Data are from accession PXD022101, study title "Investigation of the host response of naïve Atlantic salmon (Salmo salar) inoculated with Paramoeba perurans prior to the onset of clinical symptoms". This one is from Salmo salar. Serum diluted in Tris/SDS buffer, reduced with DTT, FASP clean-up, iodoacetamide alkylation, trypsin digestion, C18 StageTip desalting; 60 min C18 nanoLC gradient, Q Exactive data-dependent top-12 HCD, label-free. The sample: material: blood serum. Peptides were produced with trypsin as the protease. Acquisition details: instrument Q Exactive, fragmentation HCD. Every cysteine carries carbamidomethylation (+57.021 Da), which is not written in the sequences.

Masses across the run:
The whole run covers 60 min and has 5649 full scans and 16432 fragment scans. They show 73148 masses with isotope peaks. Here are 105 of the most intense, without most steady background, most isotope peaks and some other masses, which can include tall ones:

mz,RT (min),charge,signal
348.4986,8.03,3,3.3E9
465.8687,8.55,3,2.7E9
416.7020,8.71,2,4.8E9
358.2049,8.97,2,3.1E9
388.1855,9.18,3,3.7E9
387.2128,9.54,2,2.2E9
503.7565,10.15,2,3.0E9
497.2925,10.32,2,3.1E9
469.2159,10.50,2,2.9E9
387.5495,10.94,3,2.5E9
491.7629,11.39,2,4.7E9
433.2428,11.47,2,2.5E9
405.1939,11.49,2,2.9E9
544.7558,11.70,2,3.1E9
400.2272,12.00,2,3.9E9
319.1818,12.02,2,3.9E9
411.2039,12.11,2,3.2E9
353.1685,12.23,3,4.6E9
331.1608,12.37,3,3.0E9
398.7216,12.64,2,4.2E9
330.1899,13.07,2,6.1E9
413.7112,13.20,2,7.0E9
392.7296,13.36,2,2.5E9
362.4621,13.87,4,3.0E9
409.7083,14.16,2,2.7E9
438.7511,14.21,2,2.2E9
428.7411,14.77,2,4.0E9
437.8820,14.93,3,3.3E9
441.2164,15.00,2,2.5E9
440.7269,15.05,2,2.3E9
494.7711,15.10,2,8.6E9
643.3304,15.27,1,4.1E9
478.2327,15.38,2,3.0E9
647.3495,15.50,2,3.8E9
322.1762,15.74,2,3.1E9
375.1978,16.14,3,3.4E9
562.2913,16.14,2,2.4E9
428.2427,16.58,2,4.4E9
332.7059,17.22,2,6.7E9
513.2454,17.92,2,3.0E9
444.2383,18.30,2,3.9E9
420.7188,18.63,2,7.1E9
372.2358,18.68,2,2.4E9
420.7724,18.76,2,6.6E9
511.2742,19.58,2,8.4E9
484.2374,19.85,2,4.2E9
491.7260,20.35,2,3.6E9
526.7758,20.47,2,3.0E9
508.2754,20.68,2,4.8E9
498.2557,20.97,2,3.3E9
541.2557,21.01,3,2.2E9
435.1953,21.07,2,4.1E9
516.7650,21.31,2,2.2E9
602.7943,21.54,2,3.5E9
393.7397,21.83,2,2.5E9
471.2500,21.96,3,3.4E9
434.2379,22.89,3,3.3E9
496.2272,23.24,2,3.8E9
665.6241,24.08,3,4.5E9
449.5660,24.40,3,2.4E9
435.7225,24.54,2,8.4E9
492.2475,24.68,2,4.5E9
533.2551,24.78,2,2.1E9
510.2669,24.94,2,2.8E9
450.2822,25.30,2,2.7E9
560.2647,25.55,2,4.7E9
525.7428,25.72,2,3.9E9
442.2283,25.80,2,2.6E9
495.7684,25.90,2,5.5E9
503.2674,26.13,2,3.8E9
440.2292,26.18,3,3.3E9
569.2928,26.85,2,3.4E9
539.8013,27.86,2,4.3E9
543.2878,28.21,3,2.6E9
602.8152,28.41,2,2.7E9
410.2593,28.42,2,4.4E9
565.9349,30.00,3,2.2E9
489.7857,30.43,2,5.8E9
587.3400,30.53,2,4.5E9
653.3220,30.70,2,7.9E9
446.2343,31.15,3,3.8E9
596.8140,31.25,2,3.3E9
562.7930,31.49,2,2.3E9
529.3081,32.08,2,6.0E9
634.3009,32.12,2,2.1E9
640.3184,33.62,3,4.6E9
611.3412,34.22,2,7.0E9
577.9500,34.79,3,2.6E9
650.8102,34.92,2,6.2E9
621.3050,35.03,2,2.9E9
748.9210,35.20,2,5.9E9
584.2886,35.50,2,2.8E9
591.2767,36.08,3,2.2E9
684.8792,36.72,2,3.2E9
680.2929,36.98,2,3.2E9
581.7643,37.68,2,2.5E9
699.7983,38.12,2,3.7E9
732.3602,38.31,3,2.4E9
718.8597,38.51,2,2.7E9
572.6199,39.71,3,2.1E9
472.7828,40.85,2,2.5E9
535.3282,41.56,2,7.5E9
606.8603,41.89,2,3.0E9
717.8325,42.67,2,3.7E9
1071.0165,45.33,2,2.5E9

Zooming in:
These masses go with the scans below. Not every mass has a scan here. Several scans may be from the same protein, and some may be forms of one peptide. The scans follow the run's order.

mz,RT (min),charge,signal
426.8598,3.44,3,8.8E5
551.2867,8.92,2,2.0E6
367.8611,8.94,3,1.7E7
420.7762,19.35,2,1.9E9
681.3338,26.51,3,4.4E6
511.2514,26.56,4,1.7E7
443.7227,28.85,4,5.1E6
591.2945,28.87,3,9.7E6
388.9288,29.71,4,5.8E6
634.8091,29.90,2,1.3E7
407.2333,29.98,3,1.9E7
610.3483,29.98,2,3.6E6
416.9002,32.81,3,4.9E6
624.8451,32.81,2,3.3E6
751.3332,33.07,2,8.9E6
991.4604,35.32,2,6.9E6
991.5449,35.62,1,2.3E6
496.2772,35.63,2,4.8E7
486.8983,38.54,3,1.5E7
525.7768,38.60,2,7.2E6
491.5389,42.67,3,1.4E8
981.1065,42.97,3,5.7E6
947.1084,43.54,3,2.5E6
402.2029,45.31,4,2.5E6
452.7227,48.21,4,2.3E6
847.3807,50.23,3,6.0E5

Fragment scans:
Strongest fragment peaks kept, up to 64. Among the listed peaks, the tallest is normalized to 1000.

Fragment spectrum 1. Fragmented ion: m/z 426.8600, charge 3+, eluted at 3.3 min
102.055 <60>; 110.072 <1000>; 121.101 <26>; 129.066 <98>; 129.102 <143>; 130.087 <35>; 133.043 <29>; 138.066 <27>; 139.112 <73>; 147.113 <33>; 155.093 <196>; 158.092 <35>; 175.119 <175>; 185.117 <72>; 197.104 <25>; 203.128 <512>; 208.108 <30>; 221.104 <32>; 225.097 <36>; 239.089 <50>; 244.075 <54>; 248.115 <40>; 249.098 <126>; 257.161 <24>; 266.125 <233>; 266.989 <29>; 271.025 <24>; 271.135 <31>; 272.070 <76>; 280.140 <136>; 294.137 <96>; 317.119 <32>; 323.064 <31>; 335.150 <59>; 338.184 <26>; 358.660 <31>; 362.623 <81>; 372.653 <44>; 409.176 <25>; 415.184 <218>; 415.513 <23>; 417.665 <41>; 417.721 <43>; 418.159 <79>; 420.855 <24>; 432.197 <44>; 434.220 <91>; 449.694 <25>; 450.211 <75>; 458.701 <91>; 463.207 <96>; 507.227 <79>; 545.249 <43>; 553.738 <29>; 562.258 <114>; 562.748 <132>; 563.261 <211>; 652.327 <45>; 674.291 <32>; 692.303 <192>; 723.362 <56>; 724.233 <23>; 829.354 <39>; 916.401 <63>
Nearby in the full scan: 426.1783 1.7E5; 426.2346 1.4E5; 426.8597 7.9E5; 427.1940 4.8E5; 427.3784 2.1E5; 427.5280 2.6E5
Proposed peptide: HQPSHEECVR, probability 99%
Source protein: Vitronectin b isoform X1 (vtnb, A0ABM3EP01)
Ions assigned:
110.072 → H immonium
266.125 → b2
415.184 → y6(2+)
563.261 → y4
692.303 → y5
175.119 → y1
562.748 → y9-NH3(2+)
249.098 → b2-NH3
562.258 → y9-H2O(2+)
294.137 → b5(2+)
458.701 → y7(2+)
434.220 → y3
507.227 → y8(2+)
450.211 → b4
916.401 → y7
102.055 → E immonium
432.197 → b4-H2O
545.249 → y4-H2O
248.115 → b2-H2O
829.354 → y6
225.097 → int(SH)
158.092 → y1-NH3
674.291 → y5-H2O
358.660 → b6(2+)
133.043 → C(cam) immonium
449.694 → y7-H2O(2+)
197.104 → int(SH-CO)
257.161 → y2-NH3
420.855 → prec-H2O(3+)

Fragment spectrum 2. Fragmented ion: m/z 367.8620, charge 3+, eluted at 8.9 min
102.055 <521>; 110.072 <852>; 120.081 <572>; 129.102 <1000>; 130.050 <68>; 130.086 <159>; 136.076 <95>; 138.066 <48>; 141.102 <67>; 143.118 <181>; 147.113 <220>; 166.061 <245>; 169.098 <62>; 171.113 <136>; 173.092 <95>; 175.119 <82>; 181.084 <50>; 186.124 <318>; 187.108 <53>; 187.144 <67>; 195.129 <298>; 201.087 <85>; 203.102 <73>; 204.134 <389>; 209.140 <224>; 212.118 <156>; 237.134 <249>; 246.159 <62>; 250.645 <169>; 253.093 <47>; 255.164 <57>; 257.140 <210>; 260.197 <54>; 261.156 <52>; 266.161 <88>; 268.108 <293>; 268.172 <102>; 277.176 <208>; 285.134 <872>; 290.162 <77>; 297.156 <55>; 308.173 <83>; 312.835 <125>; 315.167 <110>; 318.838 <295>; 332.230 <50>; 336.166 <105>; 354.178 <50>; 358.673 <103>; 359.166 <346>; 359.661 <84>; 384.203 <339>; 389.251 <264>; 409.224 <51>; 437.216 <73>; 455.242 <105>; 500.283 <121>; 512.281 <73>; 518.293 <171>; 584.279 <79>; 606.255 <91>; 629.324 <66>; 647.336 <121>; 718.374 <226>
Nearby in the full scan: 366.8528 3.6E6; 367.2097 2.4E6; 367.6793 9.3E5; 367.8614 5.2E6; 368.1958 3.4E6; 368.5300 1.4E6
Proposed peptide: FHVAEEGKGK, probability 99%
Source protein: Phosphoglycerate kinase (pgk1, B5DFX8)
Ions assigned:
129.102 → y1-H2O
285.134 → b2
110.072 → H immonium
120.081 → F immonium
102.055 → E immonium
204.134 → y2
384.203 → b3
186.124 → y2-H2O
195.129 → y4(2+)
318.838 → y9(3+)
389.251 → y4
237.134 → int(HV)
718.374 → y7
209.140 → int(HV-CO)
147.113 → y1
257.140 → a2
143.118 → int(VA-CO)
518.293 → y5
250.645 → y5-H2O(2+)
130.086 → y1-NH3
171.113 → int(VA)
647.336 → y6
500.283 → y5-H2O
315.167 → y6-H2O(2+)
455.242 → b4
173.092 → int(AE-CO)
201.087 → int(AE)
308.173 → int(HVA)
584.279 → b5
437.216 → int(HVAE)
629.324 → y6-H2O
187.108 → y2-NH3
409.224 → y8(2+)
332.230 → y3

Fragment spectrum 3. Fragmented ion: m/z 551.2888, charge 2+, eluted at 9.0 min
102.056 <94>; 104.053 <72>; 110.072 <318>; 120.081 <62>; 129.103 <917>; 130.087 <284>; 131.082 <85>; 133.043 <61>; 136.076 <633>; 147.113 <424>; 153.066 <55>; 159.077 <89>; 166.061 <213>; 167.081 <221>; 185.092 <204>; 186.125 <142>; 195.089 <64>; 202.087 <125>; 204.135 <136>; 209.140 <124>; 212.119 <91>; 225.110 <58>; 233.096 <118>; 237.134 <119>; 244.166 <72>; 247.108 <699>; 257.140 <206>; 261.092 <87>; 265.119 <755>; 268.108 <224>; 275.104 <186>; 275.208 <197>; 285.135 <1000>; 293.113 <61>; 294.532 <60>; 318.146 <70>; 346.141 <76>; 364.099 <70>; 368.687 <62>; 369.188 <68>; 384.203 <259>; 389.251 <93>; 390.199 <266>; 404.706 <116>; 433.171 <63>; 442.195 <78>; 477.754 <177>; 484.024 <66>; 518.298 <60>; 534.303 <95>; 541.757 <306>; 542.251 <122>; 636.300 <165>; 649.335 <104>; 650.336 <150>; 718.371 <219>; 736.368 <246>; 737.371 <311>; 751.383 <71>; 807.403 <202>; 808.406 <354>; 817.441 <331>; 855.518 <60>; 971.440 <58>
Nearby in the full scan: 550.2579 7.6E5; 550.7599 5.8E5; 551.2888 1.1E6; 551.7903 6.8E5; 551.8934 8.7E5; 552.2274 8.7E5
Same neutral mass as scan 2, at another charge and at about the same time. Recurring here: scan 2's b2, b3, y1, y2, y4, y5 and y7.
Proposed peptide: FHVAEEGKGK, probability 99%
Source protein: Phosphoglycerate kinase (pgk1, B5DFX8)
Ions assigned:
285.135 → b2
129.103 → y1-H2O
147.113 → y1
817.441 → y8
110.072 → H immonium
130.087 → y1-NH3
384.203 → b3
718.371 → y7
257.140 → a2
477.754 → y9(2+)
186.125 → y2-H2O
204.135 → y2
102.056 → E immonium
389.251 → y4
120.081 → F immonium
518.298 → y5

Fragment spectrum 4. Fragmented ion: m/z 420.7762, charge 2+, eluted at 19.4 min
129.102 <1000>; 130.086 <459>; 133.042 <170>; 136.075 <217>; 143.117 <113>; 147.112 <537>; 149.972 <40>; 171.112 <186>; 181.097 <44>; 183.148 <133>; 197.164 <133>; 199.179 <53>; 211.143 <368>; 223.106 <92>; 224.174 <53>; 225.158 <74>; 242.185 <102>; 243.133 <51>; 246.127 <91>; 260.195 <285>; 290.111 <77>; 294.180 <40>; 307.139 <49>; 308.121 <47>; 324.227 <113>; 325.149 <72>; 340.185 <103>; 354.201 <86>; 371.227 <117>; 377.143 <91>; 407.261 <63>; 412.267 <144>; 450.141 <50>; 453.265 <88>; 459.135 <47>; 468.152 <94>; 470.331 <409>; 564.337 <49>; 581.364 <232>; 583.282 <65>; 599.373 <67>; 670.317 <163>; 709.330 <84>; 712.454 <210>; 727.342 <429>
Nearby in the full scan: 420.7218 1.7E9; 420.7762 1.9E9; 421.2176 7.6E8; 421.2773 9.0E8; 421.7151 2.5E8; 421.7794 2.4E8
Proposed peptide: KLELPLK, probability 85%
Source protein: Cullin-5 (LOC106567583, A0A1S3LNM0)
Ions assigned:
129.102 → y1-H2O
147.112 → y1
130.086 → y1-NH3
470.331 → y4
260.195 → y2
581.364 → b5
712.454 → y6
412.267 → prec-NH3(2+)
371.227 → b3
324.227 → int(LPL)
340.185 → int(ELP)
242.185 → b2
354.201 → b3-NH3
225.158 → b2-NH3
599.373 → y5
224.174 → b2-H2O
564.337 → b5-NH3

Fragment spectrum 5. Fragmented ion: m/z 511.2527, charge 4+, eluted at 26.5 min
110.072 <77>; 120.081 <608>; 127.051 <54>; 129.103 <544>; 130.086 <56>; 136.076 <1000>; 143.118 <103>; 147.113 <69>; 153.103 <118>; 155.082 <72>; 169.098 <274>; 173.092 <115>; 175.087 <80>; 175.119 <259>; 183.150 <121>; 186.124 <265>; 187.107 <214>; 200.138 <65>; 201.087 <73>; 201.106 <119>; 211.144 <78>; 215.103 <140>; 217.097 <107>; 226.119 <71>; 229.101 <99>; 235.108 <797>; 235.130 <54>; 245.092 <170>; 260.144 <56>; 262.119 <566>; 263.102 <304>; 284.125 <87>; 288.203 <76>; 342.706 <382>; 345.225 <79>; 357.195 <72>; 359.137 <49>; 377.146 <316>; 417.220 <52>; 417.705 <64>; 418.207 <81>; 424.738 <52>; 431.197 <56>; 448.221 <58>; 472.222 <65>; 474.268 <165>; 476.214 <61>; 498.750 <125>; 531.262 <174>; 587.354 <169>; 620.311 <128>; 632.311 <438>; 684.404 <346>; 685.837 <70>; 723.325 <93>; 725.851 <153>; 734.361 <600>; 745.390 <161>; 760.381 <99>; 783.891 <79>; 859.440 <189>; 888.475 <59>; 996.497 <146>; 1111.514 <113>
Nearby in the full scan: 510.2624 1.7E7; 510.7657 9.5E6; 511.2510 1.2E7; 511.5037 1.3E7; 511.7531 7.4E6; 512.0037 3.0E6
Proposed peptide: VDFNVPMKDHNITNNQR, probability 99%
Source protein: Phosphoglycerate kinase (pgk1, B5DFX8)
Ions assigned:
120.081 → F immonium
734.361 → y12(2+)
632.311 → y5
377.146 → int(DFN)
175.119 → y1
187.107 → a2
859.440 → y7
531.262 → y4
745.390 → y6
725.851 → y12-NH3(2+)
996.497 → y8
215.103 → b2
620.311 → y10(2+)
498.750 → y8(2+)
1111.514 → y9
723.325 → int(PMKDHN)
783.891 → y13(2+)
110.072 → H immonium
357.195 → int(PMK)
685.837 → y11(2+)
472.222 → int(PMKD)
476.214 → b4
448.221 → a4
417.220 → y3
Another precursor seems to contribute: GDYPLEAVR, 2+, precursor 510.26. Ions: y3 345.225, y4 474.268, y5 587.354, y6 684.404

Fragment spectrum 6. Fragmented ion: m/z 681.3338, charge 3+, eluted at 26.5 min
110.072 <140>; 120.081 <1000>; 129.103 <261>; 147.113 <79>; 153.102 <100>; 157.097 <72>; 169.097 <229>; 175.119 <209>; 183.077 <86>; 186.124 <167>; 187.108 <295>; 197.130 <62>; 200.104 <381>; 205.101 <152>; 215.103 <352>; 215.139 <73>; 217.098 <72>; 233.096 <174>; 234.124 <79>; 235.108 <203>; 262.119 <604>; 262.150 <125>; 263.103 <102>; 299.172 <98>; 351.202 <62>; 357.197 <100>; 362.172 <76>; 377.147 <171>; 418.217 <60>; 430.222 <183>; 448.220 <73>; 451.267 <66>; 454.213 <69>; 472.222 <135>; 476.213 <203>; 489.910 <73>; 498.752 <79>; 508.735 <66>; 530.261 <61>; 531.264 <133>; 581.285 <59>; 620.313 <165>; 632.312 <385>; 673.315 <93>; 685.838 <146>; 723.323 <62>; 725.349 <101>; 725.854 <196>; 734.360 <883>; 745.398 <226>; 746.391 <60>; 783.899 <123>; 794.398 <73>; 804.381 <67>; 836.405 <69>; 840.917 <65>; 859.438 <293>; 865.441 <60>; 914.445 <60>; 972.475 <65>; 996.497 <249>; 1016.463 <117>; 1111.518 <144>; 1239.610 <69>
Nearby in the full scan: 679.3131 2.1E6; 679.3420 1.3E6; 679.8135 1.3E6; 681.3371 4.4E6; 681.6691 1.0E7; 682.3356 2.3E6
Same neutral mass as scan 5, at another charge and at about the same time. Recurring here: scan 5's y7, y8, y8(2+), y9, y10(2+), y11(2+), y12(2+) and y13(2+).
Proposed peptide: VDFNVPMKDHNITNNQR, probability 99%
Source protein: Phosphoglycerate kinase (pgk1, B5DFX8)
Ions assigned:
120.081 → F immonium
734.360 → y12(2+)
262.119 → int(FN)
632.312 → y5
215.103 → b2
187.108 → a2
859.438 → y7
996.497 → y8
745.398 → y6
175.119 → y1
235.108 → int(DF-CO)
476.213 → b4
725.854 → y12-NH3(2+)
430.222 → y7(2+)
377.147 → int(DFN)
620.313 → y10(2+)
685.838 → y11(2+)
1111.518 → y9
110.072 → H immonium
472.222 → int(PMKD)
531.264 → y4
783.899 → y13(2+)
263.103 → int(DF)
725.349 → y12-H2O(2+)
357.197 → int(PMK)
234.124 → int(FN-CO)
498.752 → y8(2+)
362.172 → b3
215.139 → int(IT)
448.220 → a4
1239.610 → y10
804.381 → b14-H2O(2+)
840.917 → y14(2+)
723.323 → int(PMKDHN)
197.130 → int(VP)
914.445 → y15(2+)

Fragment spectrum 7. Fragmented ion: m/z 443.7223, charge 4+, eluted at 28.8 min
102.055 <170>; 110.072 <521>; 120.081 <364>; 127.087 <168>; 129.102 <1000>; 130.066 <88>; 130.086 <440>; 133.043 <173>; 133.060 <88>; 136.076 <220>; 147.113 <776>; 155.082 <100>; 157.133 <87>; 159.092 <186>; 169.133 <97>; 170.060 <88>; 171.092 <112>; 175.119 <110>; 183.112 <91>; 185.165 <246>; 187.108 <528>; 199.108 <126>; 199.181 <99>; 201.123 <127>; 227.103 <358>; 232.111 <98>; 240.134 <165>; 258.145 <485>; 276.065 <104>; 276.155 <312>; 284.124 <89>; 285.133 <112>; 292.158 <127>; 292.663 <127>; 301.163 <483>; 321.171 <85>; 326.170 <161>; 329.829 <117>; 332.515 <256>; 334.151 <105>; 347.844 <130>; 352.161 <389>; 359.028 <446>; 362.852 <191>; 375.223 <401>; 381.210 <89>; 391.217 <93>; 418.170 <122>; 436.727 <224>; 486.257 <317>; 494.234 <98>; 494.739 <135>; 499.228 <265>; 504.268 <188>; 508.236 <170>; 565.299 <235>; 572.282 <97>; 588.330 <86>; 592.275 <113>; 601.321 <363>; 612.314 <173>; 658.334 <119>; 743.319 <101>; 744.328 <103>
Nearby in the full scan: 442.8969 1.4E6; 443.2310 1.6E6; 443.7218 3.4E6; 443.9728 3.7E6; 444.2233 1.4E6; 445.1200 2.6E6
Proposed peptide: DVHFLKDCVGPEVEK, probability 99%
Source protein: Phosphoglycerate kinase (pgk1, B5DFX8)
Ions assigned:
129.102 → y1-H2O
147.113 → y1
187.108 → a2
110.072 → H immonium
258.145 → y2-H2O
301.163 → y5(2+)
130.086 → y1-NH3
375.223 → y3
352.161 → b3
120.081 → F immonium
601.321 → y5
227.103 → int(PE)
486.257 → y4-H2O
276.155 → y2
499.228 → b4
504.268 → y4
612.314 → b5
133.043 → C(cam) immonium
508.236 → b8(2+)
102.055 → E immonium
127.087 → int(GP-CO)
326.170 → int(PEV)
292.158 → y5-H2O(2+)
199.108 → int(PE-CO)
658.334 → y6
285.133 → int(HF)
334.151 → b3-H2O
276.065 → int(DC)
155.082 → int(GP)
284.124 → int(GPE)
130.066 → y2-NH3(2+)

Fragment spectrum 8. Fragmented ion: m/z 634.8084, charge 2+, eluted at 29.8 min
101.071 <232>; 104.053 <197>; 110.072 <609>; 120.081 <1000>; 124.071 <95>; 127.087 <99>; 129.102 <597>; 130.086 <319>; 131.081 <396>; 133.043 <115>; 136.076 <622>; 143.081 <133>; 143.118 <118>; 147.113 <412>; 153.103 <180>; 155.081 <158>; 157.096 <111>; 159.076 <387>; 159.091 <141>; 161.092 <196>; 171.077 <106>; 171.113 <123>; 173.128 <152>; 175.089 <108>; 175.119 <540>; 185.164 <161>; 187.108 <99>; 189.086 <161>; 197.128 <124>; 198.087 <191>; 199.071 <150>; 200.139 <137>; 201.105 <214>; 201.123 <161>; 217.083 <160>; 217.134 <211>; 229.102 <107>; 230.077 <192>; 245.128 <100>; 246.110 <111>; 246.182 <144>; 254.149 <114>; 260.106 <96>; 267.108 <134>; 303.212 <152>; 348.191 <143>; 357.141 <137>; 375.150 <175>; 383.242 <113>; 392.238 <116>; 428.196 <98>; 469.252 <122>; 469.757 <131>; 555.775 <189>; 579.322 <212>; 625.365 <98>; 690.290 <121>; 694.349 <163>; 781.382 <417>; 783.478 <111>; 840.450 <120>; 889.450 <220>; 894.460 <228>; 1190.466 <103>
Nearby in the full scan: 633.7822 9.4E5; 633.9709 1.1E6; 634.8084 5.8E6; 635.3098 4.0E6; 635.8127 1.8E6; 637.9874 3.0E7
Proposed peptide: SASEISDFEKR, probability 99%
Source protein: Protein LEG1 homolog (LOC106607754, A0A1S3S853)
Ions assigned:
120.081 → F immonium
175.119 → y1
781.382 → y6
131.081 → a2
159.076 → b2
894.460 → y7
579.322 → y4
555.775 → y9(2+)
375.150 → b4
694.349 → y5
303.212 → y2
357.141 → b4-H2O
690.290 → b7
246.110 → b3

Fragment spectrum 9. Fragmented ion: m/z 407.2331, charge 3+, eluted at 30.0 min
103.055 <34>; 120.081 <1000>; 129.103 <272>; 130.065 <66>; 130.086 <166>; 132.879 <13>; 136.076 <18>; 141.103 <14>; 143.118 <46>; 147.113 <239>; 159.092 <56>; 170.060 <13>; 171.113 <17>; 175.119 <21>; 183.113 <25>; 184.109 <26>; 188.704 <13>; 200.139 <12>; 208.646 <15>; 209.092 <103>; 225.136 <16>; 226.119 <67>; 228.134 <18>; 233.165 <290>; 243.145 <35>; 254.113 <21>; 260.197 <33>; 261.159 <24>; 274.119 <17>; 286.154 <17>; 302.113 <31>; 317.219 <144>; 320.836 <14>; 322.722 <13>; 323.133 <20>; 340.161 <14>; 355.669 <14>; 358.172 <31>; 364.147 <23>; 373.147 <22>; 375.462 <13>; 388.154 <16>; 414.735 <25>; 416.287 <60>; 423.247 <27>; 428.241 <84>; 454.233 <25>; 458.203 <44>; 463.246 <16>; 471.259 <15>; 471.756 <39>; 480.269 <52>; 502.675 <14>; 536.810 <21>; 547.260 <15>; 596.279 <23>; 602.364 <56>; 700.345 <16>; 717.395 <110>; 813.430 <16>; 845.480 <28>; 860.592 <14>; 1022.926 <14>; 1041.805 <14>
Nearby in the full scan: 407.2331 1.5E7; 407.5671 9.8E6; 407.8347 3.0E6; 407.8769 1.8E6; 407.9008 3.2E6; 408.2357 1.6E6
Proposed peptide: FINKDWVGIK, probability 99%
Source protein: Vitronectin b isoform X1 (vtnb, A0ABM3EP01)
Ions assigned:
120.081 → F immonium
233.165 → a2
129.103 → y1-H2O
147.113 → y1
130.086 → y1-NH3
317.219 → y3
717.395 → y6
416.287 → y4
602.364 → y5
159.092 → W immonium
480.269 → y8(2+)
143.118 → int(GI-CO)
458.203 → int(DWVG)
471.756 → y8-NH3(2+)
243.145 → b2-H2O
260.197 → y2
302.113 → int(DW)
358.172 → b3-NH3
845.480 → y7
423.247 → y7(2+)
414.735 → y7-NH3(2+)
261.159 → b2
536.810 → y9(2+)
228.134 → int(IN)
274.119 → int(DW-CO)
171.113 → int(GI)
286.154 → int(WV)
471.259 → y8-H2O(2+)
208.646 → y4(2+)
200.139 → int(IN-CO)

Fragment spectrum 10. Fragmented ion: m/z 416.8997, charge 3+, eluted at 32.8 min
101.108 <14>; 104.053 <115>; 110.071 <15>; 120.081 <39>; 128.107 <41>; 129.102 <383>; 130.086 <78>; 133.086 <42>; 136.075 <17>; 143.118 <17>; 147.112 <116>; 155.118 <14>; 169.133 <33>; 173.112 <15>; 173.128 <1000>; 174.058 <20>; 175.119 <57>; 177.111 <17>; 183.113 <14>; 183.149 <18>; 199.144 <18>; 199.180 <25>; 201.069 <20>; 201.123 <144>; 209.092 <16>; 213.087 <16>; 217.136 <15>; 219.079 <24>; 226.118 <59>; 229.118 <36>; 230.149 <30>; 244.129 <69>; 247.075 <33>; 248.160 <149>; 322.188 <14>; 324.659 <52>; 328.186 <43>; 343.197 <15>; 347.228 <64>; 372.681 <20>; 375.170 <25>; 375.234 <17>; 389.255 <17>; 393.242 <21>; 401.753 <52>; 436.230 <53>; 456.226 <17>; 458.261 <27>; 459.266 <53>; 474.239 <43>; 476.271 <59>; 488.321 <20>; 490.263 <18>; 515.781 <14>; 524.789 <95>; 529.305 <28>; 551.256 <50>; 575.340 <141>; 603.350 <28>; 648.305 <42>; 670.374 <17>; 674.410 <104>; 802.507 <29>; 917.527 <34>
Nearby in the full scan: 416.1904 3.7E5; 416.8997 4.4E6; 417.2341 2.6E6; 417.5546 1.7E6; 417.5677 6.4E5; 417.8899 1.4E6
Proposed peptide: SLMDKVVEVTK, probability 99%
Source protein: Phosphoglycerate kinase (pgk1, B5DFX8)
Ions assigned:
173.128 → a2
129.102 → y1-H2O
248.160 → y2
201.123 → b2
575.340 → y5
147.112 → y1
104.053 → M immonium
674.410 → y6
524.789 → y9(2+)
130.086 → y1-NH3
244.129 → int(DK)
347.228 → y3
476.271 → y4
459.266 → y8(2+)
401.753 → y7(2+)
474.239 → int(MDKV)
328.186 → int(VVE)
229.118 → int(VE)
917.527 → y8
247.075 → int(MD)
230.149 → y2-H2O
802.507 → y7
458.261 → y4-H2O
375.170 → int(MDK)
219.079 → int(MD-CO)
393.242 → y7-NH3(2+)
199.144 → int(VV)
343.197 → int(DKV)
183.113 → b2-H2O
515.781 → y9-H2O(2+)
101.108 → K immonium

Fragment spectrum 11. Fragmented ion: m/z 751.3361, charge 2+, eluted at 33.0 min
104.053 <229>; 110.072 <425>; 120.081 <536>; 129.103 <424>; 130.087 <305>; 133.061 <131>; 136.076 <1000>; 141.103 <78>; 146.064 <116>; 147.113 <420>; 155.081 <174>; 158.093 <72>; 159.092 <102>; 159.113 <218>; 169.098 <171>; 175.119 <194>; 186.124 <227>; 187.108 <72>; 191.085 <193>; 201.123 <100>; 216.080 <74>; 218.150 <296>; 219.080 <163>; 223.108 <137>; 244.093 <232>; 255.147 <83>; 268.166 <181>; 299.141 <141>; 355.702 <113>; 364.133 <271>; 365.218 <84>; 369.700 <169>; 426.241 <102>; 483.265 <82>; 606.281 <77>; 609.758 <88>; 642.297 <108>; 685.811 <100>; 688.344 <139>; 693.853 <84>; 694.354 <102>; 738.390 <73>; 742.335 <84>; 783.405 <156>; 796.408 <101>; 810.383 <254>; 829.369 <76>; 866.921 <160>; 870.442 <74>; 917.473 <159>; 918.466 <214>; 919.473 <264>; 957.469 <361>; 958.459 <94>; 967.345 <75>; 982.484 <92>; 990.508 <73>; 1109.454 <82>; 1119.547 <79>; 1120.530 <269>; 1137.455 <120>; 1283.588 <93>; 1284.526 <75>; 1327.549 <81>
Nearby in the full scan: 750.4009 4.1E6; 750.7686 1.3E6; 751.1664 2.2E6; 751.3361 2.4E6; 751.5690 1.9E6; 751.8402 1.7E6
Proposed peptide: MSYYSSPEVAFAK, carrying a sodium ion in place of a proton (+21.982 Da) at an undetermined site, probability 90%
Source protein: Protein LEG1 homolog (LOC106607754, A0A1S3S853)
Ions assigned:
136.076 → Y immonium
120.081 → F immonium
129.103 → y1-H2O
147.113 → y1
957.469 → y9
130.087 → y1-NH3
218.150 → y2
364.133 → b3-H2O
1120.530 → y10
104.053 → M immonium
191.085 → a2
219.080 → b2
783.405 → y7
1137.455 → b10
642.297 → y11(2+)
201.123 → y2-NH3
685.811 → y12(2+)
1283.588 → y11
742.335 → prec-H2O(2+)
365.218 → y3
1109.454 → a10
967.345 → b8
1284.526 → b11
870.442 → y8

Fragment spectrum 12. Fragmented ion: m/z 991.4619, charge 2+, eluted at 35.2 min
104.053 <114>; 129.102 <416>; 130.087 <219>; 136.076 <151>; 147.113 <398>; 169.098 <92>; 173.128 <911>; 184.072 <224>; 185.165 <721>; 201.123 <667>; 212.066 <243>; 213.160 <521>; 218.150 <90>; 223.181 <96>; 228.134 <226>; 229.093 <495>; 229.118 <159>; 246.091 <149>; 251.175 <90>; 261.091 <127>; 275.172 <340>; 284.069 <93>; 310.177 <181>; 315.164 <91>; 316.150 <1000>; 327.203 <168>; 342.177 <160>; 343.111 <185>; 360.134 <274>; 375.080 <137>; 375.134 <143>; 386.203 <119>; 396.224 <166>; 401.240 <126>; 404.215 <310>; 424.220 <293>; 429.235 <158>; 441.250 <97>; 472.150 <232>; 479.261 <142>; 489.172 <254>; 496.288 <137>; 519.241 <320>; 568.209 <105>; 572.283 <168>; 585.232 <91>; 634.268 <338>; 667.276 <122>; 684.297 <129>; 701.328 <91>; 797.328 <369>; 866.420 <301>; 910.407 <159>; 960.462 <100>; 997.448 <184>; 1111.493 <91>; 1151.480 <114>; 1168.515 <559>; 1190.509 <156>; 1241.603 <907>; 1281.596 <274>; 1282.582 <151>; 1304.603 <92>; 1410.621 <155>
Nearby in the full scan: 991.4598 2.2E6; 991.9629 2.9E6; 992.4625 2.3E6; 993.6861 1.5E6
Proposed peptide: VLNNMEIGNSLYDDEGAK, probability 99%
Source protein: Phosphoglycerate kinase (pgk1, B5DFX8)
Ions assigned:
185.165 → a2
201.123 → y2-NH3
1168.515 → y11
213.160 → b2
229.093 → int(NN)
129.102 → y1-H2O
147.113 → y1
797.328 → y7
275.172 → y3
634.268 → y6
519.241 → y5
404.215 → y4
424.220 → b4-NH3
360.134 → int(NNM)
1281.596 → y12
228.134 → int(LN)
130.087 → y1-NH3
997.448 → y9
310.177 → b3-NH3
327.203 → b3
572.283 → b5
342.177 → int(LNN)
910.407 → y8
136.076 → Y immonium
246.091 → int(NM)
375.134 → int(NME)
684.297 → b6-NH3
261.091 → int(ME)
386.203 → y4-H2O
104.053 → M immonium
1151.480 → y11-NH3
441.250 → b4
1111.493 → y10
701.328 → b6
315.164 → int(NSL)
218.150 → y2

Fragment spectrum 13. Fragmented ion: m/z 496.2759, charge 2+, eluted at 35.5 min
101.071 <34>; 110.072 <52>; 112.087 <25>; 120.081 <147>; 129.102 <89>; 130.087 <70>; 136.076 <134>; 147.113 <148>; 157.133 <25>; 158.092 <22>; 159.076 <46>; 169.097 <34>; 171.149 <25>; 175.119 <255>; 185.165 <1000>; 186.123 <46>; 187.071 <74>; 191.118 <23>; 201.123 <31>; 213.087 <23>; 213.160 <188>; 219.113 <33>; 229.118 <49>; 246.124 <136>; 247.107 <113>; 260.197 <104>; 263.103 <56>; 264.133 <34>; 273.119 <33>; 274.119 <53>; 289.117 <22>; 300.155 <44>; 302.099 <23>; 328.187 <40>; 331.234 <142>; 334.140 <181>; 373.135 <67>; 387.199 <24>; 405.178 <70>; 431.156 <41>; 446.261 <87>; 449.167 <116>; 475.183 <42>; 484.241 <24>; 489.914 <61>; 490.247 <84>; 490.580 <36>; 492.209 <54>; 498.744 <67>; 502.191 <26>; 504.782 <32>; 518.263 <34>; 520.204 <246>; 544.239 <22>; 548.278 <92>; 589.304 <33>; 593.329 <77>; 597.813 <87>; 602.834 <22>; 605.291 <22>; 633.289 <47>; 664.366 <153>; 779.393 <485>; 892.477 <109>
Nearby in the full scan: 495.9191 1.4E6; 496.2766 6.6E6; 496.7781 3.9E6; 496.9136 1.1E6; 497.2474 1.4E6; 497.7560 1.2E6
Proposed peptide: VLDAFDAIK, probability 99%
Source protein: Carbonic anhydrase (LOC106590208, A0A1S3Q8Z2)
Ions assigned:
185.165 → a2
779.393 → y7
213.160 → b2
334.140 → int(DAF)
664.366 → y6
147.113 → y1
120.081 → F immonium
331.234 → y3
449.167 → int(DAFD)
892.477 → y8
260.197 → y2
129.102 → y1-H2O
446.261 → y4
593.329 → y5
187.071 → int(DA)
405.178 → int(AFDA)
130.087 → y1-NH3
263.103 → int(FD)
229.118 → int(LD)
159.076 → int(DA-CO)
300.155 → int(LDA)
328.187 → b3
219.113 → int(AF)
201.123 → int(LD-CO)
191.118 → int(AF-CO)

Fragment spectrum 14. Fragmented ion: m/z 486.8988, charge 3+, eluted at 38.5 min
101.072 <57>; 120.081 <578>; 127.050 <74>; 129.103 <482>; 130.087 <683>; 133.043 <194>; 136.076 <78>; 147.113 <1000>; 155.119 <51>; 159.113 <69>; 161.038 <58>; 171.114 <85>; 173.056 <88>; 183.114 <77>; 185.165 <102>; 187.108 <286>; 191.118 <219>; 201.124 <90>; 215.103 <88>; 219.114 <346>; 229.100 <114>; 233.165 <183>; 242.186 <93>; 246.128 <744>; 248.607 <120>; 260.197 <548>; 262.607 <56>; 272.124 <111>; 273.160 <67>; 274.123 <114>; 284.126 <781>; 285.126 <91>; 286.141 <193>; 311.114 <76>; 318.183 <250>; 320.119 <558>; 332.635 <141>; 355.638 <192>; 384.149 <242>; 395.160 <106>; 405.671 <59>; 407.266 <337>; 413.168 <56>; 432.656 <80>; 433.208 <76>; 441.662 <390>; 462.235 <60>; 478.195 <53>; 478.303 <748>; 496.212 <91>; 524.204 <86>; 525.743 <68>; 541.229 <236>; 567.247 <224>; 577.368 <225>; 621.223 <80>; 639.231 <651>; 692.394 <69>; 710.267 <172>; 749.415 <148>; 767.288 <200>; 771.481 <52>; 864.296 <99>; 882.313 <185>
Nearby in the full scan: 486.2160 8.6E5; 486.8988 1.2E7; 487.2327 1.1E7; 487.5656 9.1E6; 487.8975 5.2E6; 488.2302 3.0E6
Proposed peptide: unidentified

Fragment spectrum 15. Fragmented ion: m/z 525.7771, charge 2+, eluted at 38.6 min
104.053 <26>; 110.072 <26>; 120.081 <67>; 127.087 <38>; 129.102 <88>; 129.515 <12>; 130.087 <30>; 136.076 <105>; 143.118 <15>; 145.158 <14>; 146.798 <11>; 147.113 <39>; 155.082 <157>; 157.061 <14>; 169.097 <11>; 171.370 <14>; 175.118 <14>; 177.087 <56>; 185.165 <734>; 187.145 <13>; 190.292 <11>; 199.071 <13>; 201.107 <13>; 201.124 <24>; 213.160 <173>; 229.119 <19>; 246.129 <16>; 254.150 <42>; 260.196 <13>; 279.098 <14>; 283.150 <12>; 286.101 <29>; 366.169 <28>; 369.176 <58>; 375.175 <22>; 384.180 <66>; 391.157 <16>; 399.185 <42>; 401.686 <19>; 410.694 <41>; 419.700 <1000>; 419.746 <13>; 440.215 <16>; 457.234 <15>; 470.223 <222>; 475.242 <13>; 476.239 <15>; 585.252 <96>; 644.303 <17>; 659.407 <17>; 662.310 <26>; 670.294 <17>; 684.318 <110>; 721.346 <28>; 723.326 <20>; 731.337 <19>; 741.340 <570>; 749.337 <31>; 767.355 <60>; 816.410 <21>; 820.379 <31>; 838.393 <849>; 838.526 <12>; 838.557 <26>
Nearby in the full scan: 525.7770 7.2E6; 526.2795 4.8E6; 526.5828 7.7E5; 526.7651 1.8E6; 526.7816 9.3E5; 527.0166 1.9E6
Proposed peptide: unassigned

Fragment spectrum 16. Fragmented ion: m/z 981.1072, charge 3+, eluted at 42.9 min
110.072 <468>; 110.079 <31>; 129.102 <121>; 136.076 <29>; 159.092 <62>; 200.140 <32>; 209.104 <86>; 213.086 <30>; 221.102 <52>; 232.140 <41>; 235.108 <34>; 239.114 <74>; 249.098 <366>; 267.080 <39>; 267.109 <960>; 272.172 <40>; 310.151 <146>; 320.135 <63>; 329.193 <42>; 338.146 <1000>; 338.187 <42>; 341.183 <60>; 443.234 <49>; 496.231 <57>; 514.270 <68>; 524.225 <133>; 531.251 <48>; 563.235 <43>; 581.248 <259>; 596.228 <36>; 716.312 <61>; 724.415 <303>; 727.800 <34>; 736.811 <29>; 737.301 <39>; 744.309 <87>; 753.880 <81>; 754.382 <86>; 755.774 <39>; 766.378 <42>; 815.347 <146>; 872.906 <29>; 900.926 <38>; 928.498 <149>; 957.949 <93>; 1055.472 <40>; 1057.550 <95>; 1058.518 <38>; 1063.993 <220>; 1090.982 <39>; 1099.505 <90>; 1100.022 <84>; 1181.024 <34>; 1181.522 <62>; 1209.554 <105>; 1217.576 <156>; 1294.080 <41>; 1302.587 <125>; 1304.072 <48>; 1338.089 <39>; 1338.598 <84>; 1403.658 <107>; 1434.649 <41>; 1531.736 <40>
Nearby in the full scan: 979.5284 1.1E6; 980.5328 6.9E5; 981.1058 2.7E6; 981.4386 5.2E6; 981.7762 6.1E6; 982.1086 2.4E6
Proposed peptide: [+42.0106]-SHAWGYAPDNGPDKWCEGFPIANGPR, probability 99%
Source protein: Carbonic anhydrase (LOC106590208, A0A1S3Q8Z2)
Ions assigned:
338.146 → b3
267.109 → b2
110.072 → H immonium
249.098 → b2-H2O
724.415 → y7
581.248 → b5
1063.993 → y19(2+)
1217.576 → y11
928.498 → y9
815.347 → b7
310.151 → a3
524.225 → b4
1302.587 → y23(2+)
1403.658 → y12
1209.554 → y22(2+)
1057.550 → y10
957.949 → y17(2+)
1099.505 → y20(2+)
744.309 → b6
209.104 → int(HA)
1338.598 → y24(2+) 13C
239.114 → a2
514.270 → y5
320.135 → b3-H2O
159.092 → W immonium
1181.522 → y21(2+) 13C
716.312 → a6
341.183 → int(PDK)
496.231 → a4
443.234 → y4
563.235 → b5-H2O
766.378 → y13(2+)
329.193 → y3
1294.080 → y23-NH3(2+)
1531.736 → y13
272.172 → y2
1055.472 → y19-NH3(2+)
1090.982 → y20-NH3(2+)
1338.089 → y24(2+)
900.926 → y16(2+)
596.228 → int(PDNGPD)
235.108 → int(YA)
1181.024 → y21(2+)
213.086 → int(PD)
136.076 → Y immonium

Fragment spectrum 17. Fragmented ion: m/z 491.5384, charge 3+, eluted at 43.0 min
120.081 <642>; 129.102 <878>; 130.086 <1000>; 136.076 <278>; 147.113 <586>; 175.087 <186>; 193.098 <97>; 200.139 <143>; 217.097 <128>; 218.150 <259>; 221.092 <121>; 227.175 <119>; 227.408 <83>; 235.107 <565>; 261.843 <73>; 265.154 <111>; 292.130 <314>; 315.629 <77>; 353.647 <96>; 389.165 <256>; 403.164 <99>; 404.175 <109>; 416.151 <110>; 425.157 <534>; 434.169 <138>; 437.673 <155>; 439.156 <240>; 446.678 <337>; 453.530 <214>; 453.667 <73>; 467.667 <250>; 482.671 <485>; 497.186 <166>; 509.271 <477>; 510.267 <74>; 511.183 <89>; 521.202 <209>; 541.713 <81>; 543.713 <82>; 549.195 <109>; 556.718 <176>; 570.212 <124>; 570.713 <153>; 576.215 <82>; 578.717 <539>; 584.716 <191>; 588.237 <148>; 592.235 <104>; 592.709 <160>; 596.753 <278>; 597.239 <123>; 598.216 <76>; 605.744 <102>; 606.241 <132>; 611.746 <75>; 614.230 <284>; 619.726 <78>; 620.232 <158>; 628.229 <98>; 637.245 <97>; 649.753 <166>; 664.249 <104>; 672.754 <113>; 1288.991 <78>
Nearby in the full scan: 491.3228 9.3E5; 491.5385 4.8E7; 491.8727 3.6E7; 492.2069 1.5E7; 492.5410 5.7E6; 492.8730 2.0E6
Proposed peptide: none found

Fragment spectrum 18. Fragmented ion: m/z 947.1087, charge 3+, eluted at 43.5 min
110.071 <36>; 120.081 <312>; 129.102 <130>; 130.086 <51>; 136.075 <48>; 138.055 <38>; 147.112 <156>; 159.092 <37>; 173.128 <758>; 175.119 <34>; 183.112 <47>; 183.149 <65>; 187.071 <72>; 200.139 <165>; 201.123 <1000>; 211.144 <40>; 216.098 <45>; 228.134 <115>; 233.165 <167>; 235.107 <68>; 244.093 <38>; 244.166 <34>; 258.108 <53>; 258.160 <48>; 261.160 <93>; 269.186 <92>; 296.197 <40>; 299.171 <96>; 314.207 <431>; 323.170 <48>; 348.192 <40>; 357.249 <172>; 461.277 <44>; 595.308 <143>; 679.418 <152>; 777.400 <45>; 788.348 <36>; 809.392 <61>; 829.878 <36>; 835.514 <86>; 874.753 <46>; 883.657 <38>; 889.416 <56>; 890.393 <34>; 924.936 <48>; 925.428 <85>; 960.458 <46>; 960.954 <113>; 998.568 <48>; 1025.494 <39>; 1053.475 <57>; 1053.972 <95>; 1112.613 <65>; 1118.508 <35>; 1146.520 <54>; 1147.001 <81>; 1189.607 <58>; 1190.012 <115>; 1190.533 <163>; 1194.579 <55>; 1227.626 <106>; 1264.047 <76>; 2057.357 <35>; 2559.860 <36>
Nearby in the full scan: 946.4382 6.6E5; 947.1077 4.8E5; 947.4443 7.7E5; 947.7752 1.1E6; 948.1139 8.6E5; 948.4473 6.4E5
Proposed peptide: SLLFSGEGEAACCMVDNYRPPQPLK, probability 99%
Source protein: Carbonic anhydrase (LOC106590208, A0A1S3Q8Z2)
Ions assigned:
201.123 → b2
173.128 → a2
314.207 → b3
120.081 → F immonium
357.249 → y3
233.165 → int(LF-CO)
147.112 → y1
679.418 → y6
129.102 → y1-H2O
1190.012 → y21(2+)
1227.626 → y10
1053.972 → y18(2+) 13C
261.160 → int(LF)
835.514 → y7
187.071 → int(GE)
235.107 → int(FS)
1112.613 → y9
183.149 → int(PL-CO)
809.392 → y13(2+)
1053.475 → y18(2+)
889.416 → y14(2+)
1146.520 → y20(2+)
258.108 → int(GEA)
130.086 → y1-NH3
136.075 → Y immonium
323.170 → int(PPQ)
924.936 → y15(2+)
998.568 → y8
183.112 → b2-H2O
960.458 → y16(2+)
461.277 → b4
296.197 → b3-H2O
211.144 → int(PL)
348.192 → int(LFS)
244.093 → int(GEG)

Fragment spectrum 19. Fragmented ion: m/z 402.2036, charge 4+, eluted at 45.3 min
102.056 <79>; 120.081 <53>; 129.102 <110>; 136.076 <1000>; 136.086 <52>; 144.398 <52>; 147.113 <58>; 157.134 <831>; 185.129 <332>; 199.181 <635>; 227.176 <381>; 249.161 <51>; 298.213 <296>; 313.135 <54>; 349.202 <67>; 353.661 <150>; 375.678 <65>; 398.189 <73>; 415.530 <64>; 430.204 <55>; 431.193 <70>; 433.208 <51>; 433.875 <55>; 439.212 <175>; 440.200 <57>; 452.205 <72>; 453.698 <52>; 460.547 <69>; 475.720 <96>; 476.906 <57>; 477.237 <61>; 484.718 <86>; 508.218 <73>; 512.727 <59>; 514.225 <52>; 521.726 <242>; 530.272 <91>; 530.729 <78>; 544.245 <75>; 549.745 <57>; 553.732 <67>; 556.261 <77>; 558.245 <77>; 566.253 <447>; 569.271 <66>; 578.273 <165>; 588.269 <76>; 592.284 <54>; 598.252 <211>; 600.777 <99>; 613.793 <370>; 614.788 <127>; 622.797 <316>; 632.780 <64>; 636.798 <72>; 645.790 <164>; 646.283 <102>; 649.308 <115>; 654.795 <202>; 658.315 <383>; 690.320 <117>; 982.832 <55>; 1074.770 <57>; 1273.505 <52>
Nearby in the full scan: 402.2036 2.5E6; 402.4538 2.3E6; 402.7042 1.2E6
Proposed peptide: no reliable match

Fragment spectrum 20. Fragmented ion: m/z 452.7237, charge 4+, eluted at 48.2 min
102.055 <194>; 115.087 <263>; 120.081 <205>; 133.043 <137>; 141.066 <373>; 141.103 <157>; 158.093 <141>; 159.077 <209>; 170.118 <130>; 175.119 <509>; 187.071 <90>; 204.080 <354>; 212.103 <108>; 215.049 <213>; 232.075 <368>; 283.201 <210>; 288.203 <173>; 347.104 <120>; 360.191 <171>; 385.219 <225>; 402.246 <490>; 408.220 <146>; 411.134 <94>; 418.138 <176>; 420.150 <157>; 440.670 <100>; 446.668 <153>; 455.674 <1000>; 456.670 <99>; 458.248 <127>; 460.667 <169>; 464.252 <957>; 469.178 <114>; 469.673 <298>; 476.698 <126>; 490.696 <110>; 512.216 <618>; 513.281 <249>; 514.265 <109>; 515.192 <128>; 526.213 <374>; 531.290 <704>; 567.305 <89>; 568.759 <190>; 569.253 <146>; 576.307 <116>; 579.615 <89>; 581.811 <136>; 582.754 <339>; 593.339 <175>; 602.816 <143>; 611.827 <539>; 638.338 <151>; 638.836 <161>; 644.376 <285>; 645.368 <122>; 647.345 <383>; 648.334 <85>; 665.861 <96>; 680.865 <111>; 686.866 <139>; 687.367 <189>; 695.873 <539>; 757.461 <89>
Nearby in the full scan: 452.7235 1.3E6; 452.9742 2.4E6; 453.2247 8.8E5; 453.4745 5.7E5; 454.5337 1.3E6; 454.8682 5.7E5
Proposed peptide: unidentified

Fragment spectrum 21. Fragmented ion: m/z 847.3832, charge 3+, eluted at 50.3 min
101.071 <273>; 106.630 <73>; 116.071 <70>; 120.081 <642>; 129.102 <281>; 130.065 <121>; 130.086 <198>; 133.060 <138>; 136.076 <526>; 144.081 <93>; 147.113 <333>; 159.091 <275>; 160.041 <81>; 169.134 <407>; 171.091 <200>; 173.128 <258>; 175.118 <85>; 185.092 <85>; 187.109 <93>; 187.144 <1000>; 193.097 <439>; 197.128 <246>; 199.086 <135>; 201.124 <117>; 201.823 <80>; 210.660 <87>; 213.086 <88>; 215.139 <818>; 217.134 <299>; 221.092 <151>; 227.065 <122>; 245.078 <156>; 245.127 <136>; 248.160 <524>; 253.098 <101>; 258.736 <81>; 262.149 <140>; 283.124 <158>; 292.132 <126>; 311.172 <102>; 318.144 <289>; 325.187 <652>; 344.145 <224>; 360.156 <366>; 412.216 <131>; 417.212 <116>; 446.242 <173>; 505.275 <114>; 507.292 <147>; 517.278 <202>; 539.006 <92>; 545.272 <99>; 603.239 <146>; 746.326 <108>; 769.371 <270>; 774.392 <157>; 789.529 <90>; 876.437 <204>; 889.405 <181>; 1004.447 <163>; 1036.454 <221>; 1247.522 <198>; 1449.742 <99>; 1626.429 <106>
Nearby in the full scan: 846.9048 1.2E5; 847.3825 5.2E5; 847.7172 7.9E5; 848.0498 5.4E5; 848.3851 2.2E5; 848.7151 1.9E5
Proposed peptide: not identified

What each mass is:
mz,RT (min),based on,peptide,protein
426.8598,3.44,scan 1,HQPSHEECVR,vtnb
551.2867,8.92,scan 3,FHVAEEGKGK,pgk1
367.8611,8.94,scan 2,FHVAEEGKGK,pgk1
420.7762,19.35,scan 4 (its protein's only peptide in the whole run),KLELPLK,Cullin-5 (A0A1S3LNM0) (rests on one peptide)
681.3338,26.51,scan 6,VDFNVPMKDHNITNNQR,pgk1
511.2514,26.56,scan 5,VDFNVPMKDHNITNNQR,pgk1
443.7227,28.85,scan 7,DVHFLKDCVGPEVEK,pgk1
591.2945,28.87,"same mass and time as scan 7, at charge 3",DVHFLKDCVGPEVEK,pgk1
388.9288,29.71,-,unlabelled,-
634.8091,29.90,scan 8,SASEISDFEKR,Protein LEG1 homolog (A0A1S3S853)
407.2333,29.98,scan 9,FINKDWVGIK,vtnb
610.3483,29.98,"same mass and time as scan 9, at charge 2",FINKDWVGIK,vtnb
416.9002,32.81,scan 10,SLMDKVVEVTK,pgk1
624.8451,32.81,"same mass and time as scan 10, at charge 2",SLMDKVVEVTK,pgk1
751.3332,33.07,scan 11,MSYYSSPEVAFAK with a sodium ion in place of a proton (+21.982 Da) (unlocalised),Protein LEG1 homolog (A0A1S3S853)
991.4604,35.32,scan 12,VLNNMEIGNSLYDDEGAK,pgk1
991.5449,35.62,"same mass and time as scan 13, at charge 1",VLDAFDAIK,Carbonic anhydrase (A0A1S3Q8Z2)
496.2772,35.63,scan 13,VLDAFDAIK,Carbonic anhydrase (A0A1S3Q8Z2)
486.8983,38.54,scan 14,unlabelled,-
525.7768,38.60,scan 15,unlabelled,-
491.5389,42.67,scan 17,unlabelled,-
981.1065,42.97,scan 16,[+42.0106]-SHAWGYAPDNGPDKWCEGFPIANGPR,Carbonic anhydrase (A0A1S3Q8Z2)
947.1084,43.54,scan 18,SLLFSGEGEAACCMVDNYRPPQPLK,Carbonic anhydrase (A0A1S3Q8Z2)
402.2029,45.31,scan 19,unlabelled,-
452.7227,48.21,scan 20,unlabelled,-
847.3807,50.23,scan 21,unlabelled,-

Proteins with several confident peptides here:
- Scans 1 and 9: 2 peptides of Vitronectin b isoform X1 (vtnb, A0ABM3EP01). These scans cover residues 259-268 and 310-319 of its 469 residues.
- Scans 2, 3, 5, 6, 7, 10 and 12: 5 peptides of Phosphoglycerate kinase (pgk1, B5DFX8). These scans cover residues 23-39, 92-106, 124-133, 247-264 and 354-364 of its 417 residues.
- Scans 8 and 11: 2 peptides of Protein LEG1 homolog (LOC106607754, A0A1S3S853). These scans cover residues 194-204 and 230-242 of its 363 residues.
- Scans 13, 16 and 18: 3 peptides of Carbonic anhydrase (LOC106590208, A0A1S3Q8Z2). These scans cover residues 2-27, 159-167 and 227-251 of its 260 residues.